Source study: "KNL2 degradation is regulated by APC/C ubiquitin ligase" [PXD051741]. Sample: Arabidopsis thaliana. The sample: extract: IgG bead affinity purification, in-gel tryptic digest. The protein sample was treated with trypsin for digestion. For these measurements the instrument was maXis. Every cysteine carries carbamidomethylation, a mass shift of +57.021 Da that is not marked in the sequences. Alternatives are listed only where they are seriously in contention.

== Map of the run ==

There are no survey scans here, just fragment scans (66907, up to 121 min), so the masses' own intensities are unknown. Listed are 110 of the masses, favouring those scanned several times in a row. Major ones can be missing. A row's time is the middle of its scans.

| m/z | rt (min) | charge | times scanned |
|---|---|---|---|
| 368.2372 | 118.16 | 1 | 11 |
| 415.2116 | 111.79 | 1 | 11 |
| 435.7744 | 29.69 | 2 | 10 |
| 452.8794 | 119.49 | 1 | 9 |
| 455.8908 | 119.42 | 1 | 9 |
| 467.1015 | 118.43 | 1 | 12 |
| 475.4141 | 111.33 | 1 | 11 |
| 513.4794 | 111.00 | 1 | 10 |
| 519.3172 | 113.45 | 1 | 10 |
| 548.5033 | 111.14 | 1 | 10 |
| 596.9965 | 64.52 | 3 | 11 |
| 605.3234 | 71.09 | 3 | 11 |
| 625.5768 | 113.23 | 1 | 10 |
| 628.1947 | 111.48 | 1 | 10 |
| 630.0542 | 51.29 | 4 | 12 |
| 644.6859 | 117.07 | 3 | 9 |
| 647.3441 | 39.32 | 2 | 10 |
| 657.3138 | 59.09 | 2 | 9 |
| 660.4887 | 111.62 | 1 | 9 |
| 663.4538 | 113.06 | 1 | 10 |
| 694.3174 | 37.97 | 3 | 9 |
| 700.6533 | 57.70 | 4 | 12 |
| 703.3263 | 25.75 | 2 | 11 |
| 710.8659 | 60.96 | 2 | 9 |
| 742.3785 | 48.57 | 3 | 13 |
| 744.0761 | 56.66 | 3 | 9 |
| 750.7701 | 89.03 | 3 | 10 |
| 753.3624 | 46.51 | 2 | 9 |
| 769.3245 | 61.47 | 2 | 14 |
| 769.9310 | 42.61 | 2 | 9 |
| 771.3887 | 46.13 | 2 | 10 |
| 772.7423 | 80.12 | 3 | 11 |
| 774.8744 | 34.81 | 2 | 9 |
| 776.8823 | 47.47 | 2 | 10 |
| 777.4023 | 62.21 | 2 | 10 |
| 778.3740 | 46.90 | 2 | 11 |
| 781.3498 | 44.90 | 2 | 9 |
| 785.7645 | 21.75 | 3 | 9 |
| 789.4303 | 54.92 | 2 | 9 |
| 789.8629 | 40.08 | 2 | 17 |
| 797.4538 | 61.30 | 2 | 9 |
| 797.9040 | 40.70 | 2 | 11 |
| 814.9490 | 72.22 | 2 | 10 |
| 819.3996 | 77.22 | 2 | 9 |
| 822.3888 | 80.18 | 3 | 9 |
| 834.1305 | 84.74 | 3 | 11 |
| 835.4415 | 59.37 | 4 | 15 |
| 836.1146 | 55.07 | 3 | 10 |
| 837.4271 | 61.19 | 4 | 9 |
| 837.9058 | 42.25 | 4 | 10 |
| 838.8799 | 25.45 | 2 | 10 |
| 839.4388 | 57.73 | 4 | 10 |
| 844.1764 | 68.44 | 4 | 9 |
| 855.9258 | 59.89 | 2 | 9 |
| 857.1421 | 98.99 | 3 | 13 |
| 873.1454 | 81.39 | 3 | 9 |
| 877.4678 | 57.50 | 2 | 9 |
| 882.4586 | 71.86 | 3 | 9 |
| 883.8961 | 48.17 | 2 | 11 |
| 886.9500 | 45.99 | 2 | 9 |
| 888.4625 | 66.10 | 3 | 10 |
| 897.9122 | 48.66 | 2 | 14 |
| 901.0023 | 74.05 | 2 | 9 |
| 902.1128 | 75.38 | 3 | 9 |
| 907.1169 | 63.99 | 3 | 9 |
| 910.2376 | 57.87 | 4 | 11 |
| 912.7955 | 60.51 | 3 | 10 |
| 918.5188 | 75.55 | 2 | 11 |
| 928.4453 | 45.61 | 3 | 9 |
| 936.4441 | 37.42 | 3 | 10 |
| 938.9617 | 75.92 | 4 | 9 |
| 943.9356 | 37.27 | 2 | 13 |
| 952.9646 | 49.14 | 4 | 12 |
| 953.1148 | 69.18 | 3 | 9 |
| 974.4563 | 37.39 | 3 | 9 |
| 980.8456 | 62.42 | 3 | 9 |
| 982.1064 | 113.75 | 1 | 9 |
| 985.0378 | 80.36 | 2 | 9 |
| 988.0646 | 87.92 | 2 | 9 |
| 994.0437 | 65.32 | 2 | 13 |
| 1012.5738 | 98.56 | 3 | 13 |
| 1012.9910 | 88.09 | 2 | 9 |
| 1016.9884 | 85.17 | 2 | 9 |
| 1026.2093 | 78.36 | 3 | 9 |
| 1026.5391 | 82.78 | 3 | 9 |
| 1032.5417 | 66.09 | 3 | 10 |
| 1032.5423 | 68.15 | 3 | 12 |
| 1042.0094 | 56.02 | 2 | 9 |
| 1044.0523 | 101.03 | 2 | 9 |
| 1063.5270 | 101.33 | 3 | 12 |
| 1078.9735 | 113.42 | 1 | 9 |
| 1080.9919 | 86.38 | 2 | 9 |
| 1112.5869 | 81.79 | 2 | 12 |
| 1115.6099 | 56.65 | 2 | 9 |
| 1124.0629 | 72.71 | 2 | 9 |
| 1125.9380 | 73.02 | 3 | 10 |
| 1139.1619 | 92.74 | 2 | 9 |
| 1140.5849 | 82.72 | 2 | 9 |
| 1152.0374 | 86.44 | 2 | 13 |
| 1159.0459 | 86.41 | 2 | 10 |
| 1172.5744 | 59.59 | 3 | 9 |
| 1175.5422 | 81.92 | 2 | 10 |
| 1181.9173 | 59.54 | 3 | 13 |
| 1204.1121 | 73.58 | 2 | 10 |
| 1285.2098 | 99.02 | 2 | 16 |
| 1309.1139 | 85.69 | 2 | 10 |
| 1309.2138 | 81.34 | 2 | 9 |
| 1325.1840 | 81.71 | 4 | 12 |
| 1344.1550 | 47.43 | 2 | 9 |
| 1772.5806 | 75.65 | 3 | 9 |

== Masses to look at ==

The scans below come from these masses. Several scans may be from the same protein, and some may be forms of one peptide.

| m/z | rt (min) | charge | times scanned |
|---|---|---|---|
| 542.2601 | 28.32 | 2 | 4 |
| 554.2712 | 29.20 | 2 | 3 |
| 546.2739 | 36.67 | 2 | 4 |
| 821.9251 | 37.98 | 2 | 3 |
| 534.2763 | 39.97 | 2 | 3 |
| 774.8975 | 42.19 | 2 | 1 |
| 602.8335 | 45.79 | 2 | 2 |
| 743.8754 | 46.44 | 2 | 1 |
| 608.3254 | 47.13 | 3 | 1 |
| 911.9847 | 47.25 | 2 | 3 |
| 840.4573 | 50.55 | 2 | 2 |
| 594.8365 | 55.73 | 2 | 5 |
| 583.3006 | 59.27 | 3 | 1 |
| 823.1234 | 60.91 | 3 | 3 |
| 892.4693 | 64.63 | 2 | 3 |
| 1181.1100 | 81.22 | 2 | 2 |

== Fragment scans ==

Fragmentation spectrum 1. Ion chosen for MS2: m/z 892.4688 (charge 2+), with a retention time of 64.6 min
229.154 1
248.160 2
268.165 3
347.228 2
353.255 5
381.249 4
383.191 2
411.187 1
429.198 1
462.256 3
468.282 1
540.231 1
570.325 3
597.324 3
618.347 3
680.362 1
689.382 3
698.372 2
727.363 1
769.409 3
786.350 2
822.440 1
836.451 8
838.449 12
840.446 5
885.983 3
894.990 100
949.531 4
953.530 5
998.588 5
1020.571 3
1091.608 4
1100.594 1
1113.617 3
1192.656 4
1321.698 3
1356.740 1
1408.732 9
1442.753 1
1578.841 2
Peaks accounted for: b4-H2O (411.187); b4 (429.198); b5-H2O (540.231); b7 (786.350); y9 (998.588); y10 (1113.617)
Interpretation: EEGIELDPELQSILAK
Reliability: 60%
Protein: Pentatricopeptide repeat-containing protein At3g15590, mitochondrial (At3g15590, Q9LRP6), if the peptide is right

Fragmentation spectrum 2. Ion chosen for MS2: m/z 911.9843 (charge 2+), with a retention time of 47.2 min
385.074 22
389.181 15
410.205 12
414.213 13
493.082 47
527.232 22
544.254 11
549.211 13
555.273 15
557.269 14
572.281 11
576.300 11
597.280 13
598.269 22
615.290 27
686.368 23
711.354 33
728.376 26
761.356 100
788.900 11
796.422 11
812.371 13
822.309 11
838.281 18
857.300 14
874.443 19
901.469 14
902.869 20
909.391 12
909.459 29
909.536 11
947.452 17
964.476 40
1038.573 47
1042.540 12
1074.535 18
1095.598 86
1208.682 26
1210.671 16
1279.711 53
Peaks accounted for: b6-NH3 (527.232); b6 (544.254); b7-H2O (597.280); b7-NH3 (598.269); b7 (615.290); b8-NH3 (711.354); b8 (728.376); y9 (1038.573); y10 (1095.598); y11 (1208.682); y12 (1279.711)
Interpretation: MGNAGIAIGPSTWHALVK
Reliability: 60%
Protein: Pentatricopeptide repeat-containing protein At3g15590, mitochondrial (At3g15590, Q9LRP6), if the peptide is right

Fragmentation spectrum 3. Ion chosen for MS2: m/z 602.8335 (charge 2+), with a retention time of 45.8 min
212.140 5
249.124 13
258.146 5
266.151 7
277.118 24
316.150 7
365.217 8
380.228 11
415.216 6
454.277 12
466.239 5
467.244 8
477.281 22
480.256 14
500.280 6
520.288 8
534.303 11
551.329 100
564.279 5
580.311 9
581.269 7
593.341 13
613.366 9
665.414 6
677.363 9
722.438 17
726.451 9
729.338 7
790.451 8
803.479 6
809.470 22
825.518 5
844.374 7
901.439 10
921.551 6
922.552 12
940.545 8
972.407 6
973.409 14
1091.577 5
Peaks accounted for: b3 (316.150); b4 (415.216); y4-CH4SO (500.280); y4 (564.279); y5-CH4SO (613.366); y5 (677.363); y6-CH4SO (726.451); y6 (790.451); y7-CH4SO (825.518); y8-CH4SO (940.545); y9 (1091.577)
Interpretation: ISDVLLLM(ox)ER
Reliability: 90%
Protein: Pentatricopeptide repeat-containing protein At3g15590, mitochondrial (At3g15590, Q9LRP6)
Likely interfering peptide: LTHQLPLVSAYSQFAK (3+), giving y3 (365.217); b4 (480.256); y5 (580.311); b5 (593.341); b7 (803.479); y8 (901.439)

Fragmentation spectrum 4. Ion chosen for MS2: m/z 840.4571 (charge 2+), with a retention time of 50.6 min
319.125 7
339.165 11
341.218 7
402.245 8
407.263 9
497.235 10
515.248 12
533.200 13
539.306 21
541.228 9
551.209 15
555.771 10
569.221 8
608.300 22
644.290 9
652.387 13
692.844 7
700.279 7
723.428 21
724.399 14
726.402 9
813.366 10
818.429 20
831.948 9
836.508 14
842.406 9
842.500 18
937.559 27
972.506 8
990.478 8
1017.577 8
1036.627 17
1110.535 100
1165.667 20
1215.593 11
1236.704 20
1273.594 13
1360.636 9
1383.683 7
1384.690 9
Peaks accounted for: y3 (402.245); b5-H2O (497.235); b5 (515.248); y4 (539.306); b6 (644.290); y5 (652.387); y6 (723.428); y13 2+ (726.402); p-NH3 2+ (831.948); y7 (836.508); y8 (937.559); y9 (1036.627); y10 (1165.667); y11 (1236.704)
Interpretation: DLSQAEVTLAIHNLR
Reliability: 99%
Protein: Pentatricopeptide repeat-containing protein At3g15590, mitochondrial (At3g15590, Q9LRP6)

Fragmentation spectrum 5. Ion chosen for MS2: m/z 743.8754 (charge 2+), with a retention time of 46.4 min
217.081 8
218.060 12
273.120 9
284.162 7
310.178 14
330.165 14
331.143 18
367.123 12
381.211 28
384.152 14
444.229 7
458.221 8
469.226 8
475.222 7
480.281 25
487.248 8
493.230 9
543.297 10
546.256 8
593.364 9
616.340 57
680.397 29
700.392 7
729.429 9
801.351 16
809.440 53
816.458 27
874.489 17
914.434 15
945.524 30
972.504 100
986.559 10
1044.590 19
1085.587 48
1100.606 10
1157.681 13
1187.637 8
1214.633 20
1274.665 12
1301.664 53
Peaks accounted for: internal SE (217.081); b3 (273.120); y2 (310.178); internal SEL (330.165); y3 (381.211); b4-H2O (384.152); internal QSEL (458.221); y4 (480.281); internal SELY (493.230); y9 2+ (543.297); y5 (593.364); y6 (680.397); y7 (809.440); y8 (972.504); y9 (1085.587); y10 (1214.633); y11 (1301.664)
Interpretation: GQSELYESIVAYK
Reliability: 99%
Protein: Pentatricopeptide repeat-containing protein At3g15590, mitochondrial (At3g15590, Q9LRP6)

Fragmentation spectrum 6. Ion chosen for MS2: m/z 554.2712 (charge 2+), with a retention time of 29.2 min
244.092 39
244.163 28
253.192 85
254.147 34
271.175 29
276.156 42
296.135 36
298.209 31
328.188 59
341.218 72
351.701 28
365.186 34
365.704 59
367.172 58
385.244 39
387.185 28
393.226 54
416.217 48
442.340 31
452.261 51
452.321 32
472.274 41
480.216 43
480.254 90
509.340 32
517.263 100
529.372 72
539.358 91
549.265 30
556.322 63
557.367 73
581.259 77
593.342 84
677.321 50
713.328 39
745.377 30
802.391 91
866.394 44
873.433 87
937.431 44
Peaks accounted for: y2 (276.156); y4-CH4SO (416.217); y4 (480.216); y5-CH4SO (517.263); y5 (581.259); y6-NH3 (677.321); y7-CH4SO (745.377); y8-CH4SO (802.391); y8 (866.394); y9-CH4SO (873.433); y9 (937.431)
Interpretation: GLAGDITGM(ox)EK
Reliability: 90%
Protein: Pentatricopeptide repeat-containing protein At3g15590, mitochondrial (At3g15590, Q9LRP6)
Likely interfering peptide: TGHALLHTLYGQAM(ox)K (3+), giving b3 (296.135); y3 (365.186); b4 (367.172); b5 (480.254); b6 (593.342); y6 (713.328)

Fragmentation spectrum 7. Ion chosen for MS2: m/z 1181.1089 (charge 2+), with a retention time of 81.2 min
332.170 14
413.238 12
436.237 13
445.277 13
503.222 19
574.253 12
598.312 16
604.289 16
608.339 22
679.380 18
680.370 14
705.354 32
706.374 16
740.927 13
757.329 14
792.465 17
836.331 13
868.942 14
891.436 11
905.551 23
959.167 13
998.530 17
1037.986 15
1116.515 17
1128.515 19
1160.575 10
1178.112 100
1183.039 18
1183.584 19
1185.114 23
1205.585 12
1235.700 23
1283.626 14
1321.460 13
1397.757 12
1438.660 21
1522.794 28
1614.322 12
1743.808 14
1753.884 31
Peaks accounted for: y4 (445.277); b6-H2O (574.253); y5 (608.339); y6 (679.380); b7 (705.354); y7 (792.465); y8 (905.551); y12 (1397.757); b13-H2O (1438.660); b16 (1753.884)
Interpretation: ASYAAQLMQYETVLLAYINAK
Reliability: 90%
Protein: Pentatricopeptide repeat-containing protein At3g15590, mitochondrial (At3g15590, Q9LRP6)

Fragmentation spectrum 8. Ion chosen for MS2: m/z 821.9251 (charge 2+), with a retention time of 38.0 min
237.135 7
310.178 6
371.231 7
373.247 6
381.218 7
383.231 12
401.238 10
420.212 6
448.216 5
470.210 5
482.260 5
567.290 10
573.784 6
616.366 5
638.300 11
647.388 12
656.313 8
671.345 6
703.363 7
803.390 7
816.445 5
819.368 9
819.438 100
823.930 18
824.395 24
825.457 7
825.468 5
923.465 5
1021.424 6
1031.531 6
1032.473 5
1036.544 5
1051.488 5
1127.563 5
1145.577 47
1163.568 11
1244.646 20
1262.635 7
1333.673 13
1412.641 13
Peaks accounted for: y2 (310.178); internal SIVA (371.231); y3 (381.218); b6 (671.345); b9-H2O (1032.473); b10 (1163.568); b11 (1262.635); b12 (1333.673)
Interpretation: RGQSELYESIVAYK
Reliability: 90%
Protein: Pentatricopeptide repeat-containing protein At3g15590, mitochondrial (At3g15590, Q9LRP6)

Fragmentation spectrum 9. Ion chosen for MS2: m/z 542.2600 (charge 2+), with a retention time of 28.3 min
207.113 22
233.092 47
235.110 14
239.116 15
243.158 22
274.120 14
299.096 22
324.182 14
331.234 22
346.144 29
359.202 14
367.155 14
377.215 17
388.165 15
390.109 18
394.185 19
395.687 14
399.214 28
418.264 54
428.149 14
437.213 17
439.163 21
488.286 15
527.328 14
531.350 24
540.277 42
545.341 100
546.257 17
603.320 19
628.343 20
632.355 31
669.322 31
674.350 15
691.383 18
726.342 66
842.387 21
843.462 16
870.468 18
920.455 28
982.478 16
Peaks accounted for: y3 (331.234); y4 (418.264); y5 (531.350); y6-NH3 (674.350); y6 (691.383); y8 (920.455)
Interpretation: YDNCISAIK
Reliability: 99%
Protein: Pentatricopeptide repeat-containing protein At3g15590, mitochondrial (At3g15590, Q9LRP6)

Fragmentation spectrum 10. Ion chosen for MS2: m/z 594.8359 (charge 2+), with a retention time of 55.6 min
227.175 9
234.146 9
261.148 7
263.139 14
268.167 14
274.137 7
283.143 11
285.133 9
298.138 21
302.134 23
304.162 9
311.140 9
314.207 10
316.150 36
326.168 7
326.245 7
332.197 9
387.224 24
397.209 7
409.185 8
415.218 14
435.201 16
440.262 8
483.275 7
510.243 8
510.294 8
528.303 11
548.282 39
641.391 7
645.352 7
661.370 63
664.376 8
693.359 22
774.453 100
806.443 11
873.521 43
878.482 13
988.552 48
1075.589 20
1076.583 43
Compared with scan 3, this peptide measures about 16.00 Da lighter. Shared peaks include that scan's b3 and b4. Shifted by that mass: that scan's y4 to 548.282, y5 to 661.370, y6 to 774.453, y9 to 1075.589.
Peaks accounted for: internal LL (227.175); b3-H2O (298.138); internal SDV (302.134); y2 (304.162); b3 (316.150); internal VLL (326.245); a4 (387.224); b4-H2O (397.209); b4 (415.218); y3 (435.201); b5-H2O (510.294); b5 (528.303); y4 (548.282); b6 (641.391); y5 (661.370); y6 (774.453); y7 (873.521); y8 (988.552); y9 (1075.589)
Interpretation: ISDVLLLMER
Reliability: 99%
Protein: Pentatricopeptide repeat-containing protein At3g15590, mitochondrial (At3g15590, Q9LRP6)

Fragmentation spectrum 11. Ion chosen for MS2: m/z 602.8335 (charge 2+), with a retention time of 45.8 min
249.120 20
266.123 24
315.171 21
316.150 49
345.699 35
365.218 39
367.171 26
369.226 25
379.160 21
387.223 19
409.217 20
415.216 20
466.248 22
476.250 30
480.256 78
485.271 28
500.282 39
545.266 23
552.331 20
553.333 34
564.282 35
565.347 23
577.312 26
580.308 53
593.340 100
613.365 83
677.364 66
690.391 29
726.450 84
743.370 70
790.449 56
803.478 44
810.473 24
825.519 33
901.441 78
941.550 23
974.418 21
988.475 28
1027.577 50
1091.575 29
Same precursor as scan 3 and at about the same time. The peaks in common include that scan's b3, b4, y4, y5, y6 and y9.
Peaks accounted for: b3 (316.150); a4 (387.223); b4 (415.216); y4-CH4SO (500.282); y4 (564.282); y5-CH4SO (613.365); y5 (677.364); y6-CH4SO (726.450); y6 (790.449); y7-CH4SO (825.519); y9-CH4SO (1027.577); y9 (1091.575)
Interpretation: ISDVLLLM(ox)ER
Reliability: 99%
Protein: Pentatricopeptide repeat-containing protein At3g15590, mitochondrial (At3g15590, Q9LRP6)
Likely interfering peptide: LTHQLPLVSAYSQFAK (3+), giving y3 (365.218); b4 (480.256); y5 (580.308); b5 (593.340); b6 (690.391); y6 (743.370); b7 (803.478); y8 (901.441)

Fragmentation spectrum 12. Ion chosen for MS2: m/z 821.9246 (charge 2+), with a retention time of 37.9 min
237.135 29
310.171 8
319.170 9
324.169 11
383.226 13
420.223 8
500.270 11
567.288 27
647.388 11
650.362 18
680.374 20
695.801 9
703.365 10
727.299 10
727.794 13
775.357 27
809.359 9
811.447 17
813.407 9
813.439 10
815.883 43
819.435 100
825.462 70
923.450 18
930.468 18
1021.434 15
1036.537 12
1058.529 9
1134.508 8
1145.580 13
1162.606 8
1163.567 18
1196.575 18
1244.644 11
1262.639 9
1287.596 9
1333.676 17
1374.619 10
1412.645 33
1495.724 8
The same precursor as scan 8 and at about the same time. The peaks in common include scan 8's b10, b11, b12 and y2.
Peaks accounted for: y2 (310.171); p-NH3 2+ (813.407); b10-H2O (1145.580); b10 (1163.567); b11-H2O (1244.644); b11 (1262.639); b12 (1333.676)
Interpretation: RGQSELYESIVAYK
Reliability: 60%
Protein: Pentatricopeptide repeat-containing protein At3g15590, mitochondrial (At3g15590, Q9LRP6), if the peptide is right

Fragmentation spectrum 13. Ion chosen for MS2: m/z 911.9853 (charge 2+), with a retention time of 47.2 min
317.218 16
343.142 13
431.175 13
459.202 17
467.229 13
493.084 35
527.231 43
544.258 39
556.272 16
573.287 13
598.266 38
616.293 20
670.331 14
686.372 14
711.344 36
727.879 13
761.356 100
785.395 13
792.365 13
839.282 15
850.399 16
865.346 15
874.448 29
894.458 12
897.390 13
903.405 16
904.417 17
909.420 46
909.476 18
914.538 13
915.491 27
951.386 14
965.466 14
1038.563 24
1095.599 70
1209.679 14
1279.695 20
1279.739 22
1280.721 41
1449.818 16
Peaks accounted for: b5 (431.175); b6-NH3 (527.231); b6 (544.258); b7-NH3 (598.266); b8-NH3 (711.344); b9 (785.395); y9 (1038.563); y10 (1095.599); y12 (1279.695); y14 (1449.818)
Interpretation: MGNAGIAIGPSTWHALVK
Reliability: 90%
Protein: Pentatricopeptide repeat-containing protein At3g15590, mitochondrial (At3g15590, Q9LRP6)

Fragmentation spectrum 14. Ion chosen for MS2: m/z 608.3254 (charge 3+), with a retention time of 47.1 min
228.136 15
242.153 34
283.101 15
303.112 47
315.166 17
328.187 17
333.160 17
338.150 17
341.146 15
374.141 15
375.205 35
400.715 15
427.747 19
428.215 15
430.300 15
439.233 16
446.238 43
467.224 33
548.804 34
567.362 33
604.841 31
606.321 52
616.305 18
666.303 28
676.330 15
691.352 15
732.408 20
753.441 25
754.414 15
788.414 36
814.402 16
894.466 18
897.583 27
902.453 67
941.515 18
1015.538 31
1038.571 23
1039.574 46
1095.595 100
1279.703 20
Same neutral mass as scan 13, at another charge and at about the same time. Shared peaks include scan 13's y9, y10 and y12.
Peaks accounted for: b3 (303.112); y7 2+ (427.747); y4 (430.300); y5 (567.362); y11 2+ (604.841); y6 (753.441); y8 (941.515); y9 (1038.571); y10 (1095.595); y12 (1279.703)
Interpretation: MGNAGIAIGPSTWHALVK
Reliability: 99%
Protein: Pentatricopeptide repeat-containing protein At3g15590, mitochondrial (At3g15590, Q9LRP6)

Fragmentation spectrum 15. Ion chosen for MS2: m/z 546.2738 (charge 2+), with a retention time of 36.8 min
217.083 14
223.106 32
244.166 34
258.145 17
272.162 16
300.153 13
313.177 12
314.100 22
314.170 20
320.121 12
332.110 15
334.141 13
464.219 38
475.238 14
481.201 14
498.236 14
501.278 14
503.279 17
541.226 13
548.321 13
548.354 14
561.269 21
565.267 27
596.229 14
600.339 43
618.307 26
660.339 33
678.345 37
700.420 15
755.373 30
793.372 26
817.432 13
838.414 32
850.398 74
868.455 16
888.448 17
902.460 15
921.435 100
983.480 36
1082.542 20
Relative to scan 6, this peptide measures about 15.99 Da lighter. Shifted by that mass: scan 6's y4 to 464.219, y5 to 565.267, y8 to 850.398, y9 to 921.435.
Peaks accounted for: y2-H2O (258.145); internal ITG (272.162); y4 (464.219); y5 (565.267); y6-H2O (660.339); y6 (678.345); y7 (793.372); y8 (850.398); y9 (921.435)
Interpretation: GLAGDITGMEK
Reliability: 99%
Protein: Pentatricopeptide repeat-containing protein At3g15590, mitochondrial (At3g15590, Q9LRP6)

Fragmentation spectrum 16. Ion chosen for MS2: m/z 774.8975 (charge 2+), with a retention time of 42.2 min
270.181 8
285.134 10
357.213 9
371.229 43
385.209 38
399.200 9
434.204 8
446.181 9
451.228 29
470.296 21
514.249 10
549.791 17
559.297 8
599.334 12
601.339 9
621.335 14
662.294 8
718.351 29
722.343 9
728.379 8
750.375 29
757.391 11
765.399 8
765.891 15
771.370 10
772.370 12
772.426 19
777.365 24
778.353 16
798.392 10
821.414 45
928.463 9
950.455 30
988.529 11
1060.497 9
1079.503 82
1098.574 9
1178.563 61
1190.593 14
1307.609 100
Peaks accounted for: internal KEV (357.213); b3 (371.229); y3-NH3 (434.204); y3 (451.228); b4 (470.296); b10 2+ (549.791); b5 (599.334); y5 (621.335); y12 2+ (718.351); b6 (728.379); y6 (750.375); p-H2O 2+ (765.891); y7 (821.414); b8 (928.463); y8 (950.455); y9 (1079.503); b10 (1098.574); y10 (1178.563); y11 (1307.609)
Interpretation: LKEVEEAEAVFER
Reliability: 99%
Protein: Pentatricopeptide repeat-containing protein At3g15590, mitochondrial (At3g15590, Q9LRP6)

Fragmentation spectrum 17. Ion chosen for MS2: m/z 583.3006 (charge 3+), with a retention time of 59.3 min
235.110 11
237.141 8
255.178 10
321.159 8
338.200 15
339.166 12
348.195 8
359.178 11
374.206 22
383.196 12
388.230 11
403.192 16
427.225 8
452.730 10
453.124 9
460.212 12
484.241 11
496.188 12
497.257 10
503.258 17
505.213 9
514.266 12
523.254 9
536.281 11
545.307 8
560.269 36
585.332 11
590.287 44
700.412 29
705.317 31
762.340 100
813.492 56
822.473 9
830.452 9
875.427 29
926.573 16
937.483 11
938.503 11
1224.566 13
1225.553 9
Peaks accounted for: internal LYA (348.195); internal PLY (374.206); y3 (388.230); y4 (503.258); internal PLYAD (560.269); y5 (590.287); y6 (705.317); y7 (762.340); y8 (875.427); y11 (1224.566)
Interpretation: SLLPLYADIGDSDNVR
Reliability: 90%
Protein: Pentatricopeptide repeat-containing protein At3g15590, mitochondrial (At3g15590, Q9LRP6)

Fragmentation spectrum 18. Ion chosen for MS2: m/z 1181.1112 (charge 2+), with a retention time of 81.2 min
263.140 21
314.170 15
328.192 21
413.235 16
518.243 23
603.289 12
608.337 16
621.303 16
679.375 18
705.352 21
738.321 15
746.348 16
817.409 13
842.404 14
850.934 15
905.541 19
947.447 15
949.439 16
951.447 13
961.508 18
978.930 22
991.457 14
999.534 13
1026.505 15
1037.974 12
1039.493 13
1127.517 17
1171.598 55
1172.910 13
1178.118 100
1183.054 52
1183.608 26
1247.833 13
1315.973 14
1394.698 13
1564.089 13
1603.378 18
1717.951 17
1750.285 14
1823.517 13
Same precursor as scan 7 and at about the same time. The peaks in common include that scan's b7, y5, y6 and y8.
Peaks accounted for: y5 (608.337); y6 (679.375); b7 (705.352); y8 (905.541); b10 (1127.517)
Interpretation: ASYAAQLMQYETVLLAYINAK
Reliability: 90%
Protein: Pentatricopeptide repeat-containing protein At3g15590, mitochondrial (At3g15590, Q9LRP6)

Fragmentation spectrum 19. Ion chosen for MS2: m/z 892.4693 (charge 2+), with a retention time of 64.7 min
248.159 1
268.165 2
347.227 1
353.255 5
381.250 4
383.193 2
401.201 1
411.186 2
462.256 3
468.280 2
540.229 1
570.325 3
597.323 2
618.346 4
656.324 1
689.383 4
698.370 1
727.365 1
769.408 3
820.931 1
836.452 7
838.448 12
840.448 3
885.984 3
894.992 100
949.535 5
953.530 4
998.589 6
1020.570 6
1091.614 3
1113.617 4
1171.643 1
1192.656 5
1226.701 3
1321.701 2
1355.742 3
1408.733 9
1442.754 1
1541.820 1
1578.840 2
Peaks accounted for: b4-H2O (411.186); b5-H2O (540.229); y9 (998.589); y10 (1113.617); y11 (1226.701); y12 (1355.742)
Interpretation: EEGIELDPELQSILAK
Reliability: 90%
Protein: Pentatricopeptide repeat-containing protein At3g15590, mitochondrial (At3g15590, Q9LRP6)

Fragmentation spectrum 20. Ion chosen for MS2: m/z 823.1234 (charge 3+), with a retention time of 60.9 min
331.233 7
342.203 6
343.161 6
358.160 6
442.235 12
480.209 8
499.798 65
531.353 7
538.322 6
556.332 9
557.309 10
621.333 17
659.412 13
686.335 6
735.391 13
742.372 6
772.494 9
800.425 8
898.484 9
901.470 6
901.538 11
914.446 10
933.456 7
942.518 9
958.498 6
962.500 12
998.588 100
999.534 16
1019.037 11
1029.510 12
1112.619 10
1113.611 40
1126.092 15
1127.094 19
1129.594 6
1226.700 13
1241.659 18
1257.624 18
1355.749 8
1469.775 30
Relative to scan 19, this peptide measures about 683.42 Da heavier. The peaks in common include scan 19's y9, y10, y11 and y12.
Peaks accounted for: y3 (331.233); b3 (342.203); internal ELD (358.160); y9 2+ (499.798); y5 (531.353); b5-H2O (538.322); b5 (556.332); y10 2+ (557.309); b11 2+ (621.333); y6 (659.412); b13 2+ (735.391); y7 (772.494); y8 (901.538); b8 (942.518); y9 (998.588); b9 (999.534); b10 (1112.619); y10 (1113.611); y11 (1226.700); b11 (1241.659); y12 (1355.749); b13 (1469.775)
Interpretation: IVETIKEEGIELDPELQSILAK
Reliability: 99%
Protein: Pentatricopeptide repeat-containing protein At3g15590, mitochondrial (At3g15590, Q9LRP6)

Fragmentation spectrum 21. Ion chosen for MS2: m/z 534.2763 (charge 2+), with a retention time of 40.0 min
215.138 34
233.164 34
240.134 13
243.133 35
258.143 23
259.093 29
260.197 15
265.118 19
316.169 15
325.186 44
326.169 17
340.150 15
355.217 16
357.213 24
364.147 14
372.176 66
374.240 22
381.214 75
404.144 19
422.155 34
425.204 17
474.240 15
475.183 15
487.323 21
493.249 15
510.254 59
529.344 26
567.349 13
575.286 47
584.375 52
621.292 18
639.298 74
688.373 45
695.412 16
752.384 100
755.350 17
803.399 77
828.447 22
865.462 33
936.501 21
Peaks accounted for: b3 (316.169); internal LEE (372.176); y3 (381.214); internal EEY-H2O (404.144); internal EEY (422.155); y4 (510.254); y5-H2O (621.292); y5 (639.298); y6 (752.384); y7 (865.462); y8 (936.501)
Interpretation: MAILEEYAK
Reliability: 99%
Protein: Pentatricopeptide repeat-containing protein At3g15590, mitochondrial (At3g15590, Q9LRP6)

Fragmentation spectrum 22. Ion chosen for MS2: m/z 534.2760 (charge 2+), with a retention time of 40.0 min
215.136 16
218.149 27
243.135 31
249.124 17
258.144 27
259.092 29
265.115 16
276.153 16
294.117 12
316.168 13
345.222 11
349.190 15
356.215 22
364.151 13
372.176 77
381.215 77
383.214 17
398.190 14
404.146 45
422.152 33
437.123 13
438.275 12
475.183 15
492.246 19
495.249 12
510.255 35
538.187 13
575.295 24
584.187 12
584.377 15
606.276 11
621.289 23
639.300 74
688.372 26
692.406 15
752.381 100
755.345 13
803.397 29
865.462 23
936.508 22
The same precursor as scan 21 and at about the same time. Shared peaks include scan 21's b3, y3, y4, y5, y6, y7 and y8.
Peaks accounted for: y2 (218.149); internal LE (243.135); internal EE (259.092); b3 (316.168); internal ILE (356.215); internal EYA (364.151); internal LEE (372.176); y3 (381.215); internal EEY-H2O (404.146); internal EEY (422.152); y4-H2O (492.246); y4 (510.255); y5-H2O (621.289); y5 (639.300); y6 (752.381); y7 (865.462); y8 (936.508)
Interpretation: MAILEEYAK
Reliability: 99%
Protein: Pentatricopeptide repeat-containing protein At3g15590, mitochondrial (At3g15590, Q9LRP6)

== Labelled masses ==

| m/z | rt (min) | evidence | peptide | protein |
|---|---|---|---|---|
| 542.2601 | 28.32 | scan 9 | YDNCISAIK | At3g15590 |
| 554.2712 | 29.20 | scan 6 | GLAGDITGM(ox)EK | At3g15590 |
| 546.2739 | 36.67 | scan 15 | GLAGDITGMEK | At3g15590 |
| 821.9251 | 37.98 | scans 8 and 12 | RGQSELYESIVAYK | At3g15590 |
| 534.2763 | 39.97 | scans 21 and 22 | MAILEEYAK | At3g15590 |
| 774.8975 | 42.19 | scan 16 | LKEVEEAEAVFER | At3g15590 |
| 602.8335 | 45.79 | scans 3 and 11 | ISDVLLLM(ox)ER | At3g15590 |
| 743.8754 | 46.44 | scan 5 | GQSELYESIVAYK | At3g15590 |
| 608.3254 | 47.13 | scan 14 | MGNAGIAIGPSTWHALVK | At3g15590 |
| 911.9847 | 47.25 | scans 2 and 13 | MGNAGIAIGPSTWHALVK | At3g15590 |
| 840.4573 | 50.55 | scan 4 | DLSQAEVTLAIHNLR | At3g15590 |
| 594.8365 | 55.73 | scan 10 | ISDVLLLMER | At3g15590 |
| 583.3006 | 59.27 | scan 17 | SLLPLYADIGDSDNVR | At3g15590 |
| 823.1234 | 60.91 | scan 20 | IVETIKEEGIELDPELQSILAK | At3g15590 |
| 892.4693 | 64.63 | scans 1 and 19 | EEGIELDPELQSILAK | At3g15590 |
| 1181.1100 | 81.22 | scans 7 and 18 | ASYAAQLMQYETVLLAYINAK | At3g15590 |

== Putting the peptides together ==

- Scans 3, 4, 5, 6, 7, 8, 9, 10, 11, 13, 14, 15, 16, 17, 18, 19, 20, 21 and 22: 13 peptides of Pentatricopeptide repeat-containing protein At3g15590, mitochondrial (At3g15590, Q9LRP6). These scans cover residues 142-155, 170-184, 295-304, 322-354, 386-401, 413-421, 426-438, 474-491, 523-531 and 548-568 of its 610 residues. Scans 1, 2 and 12 may belong here too.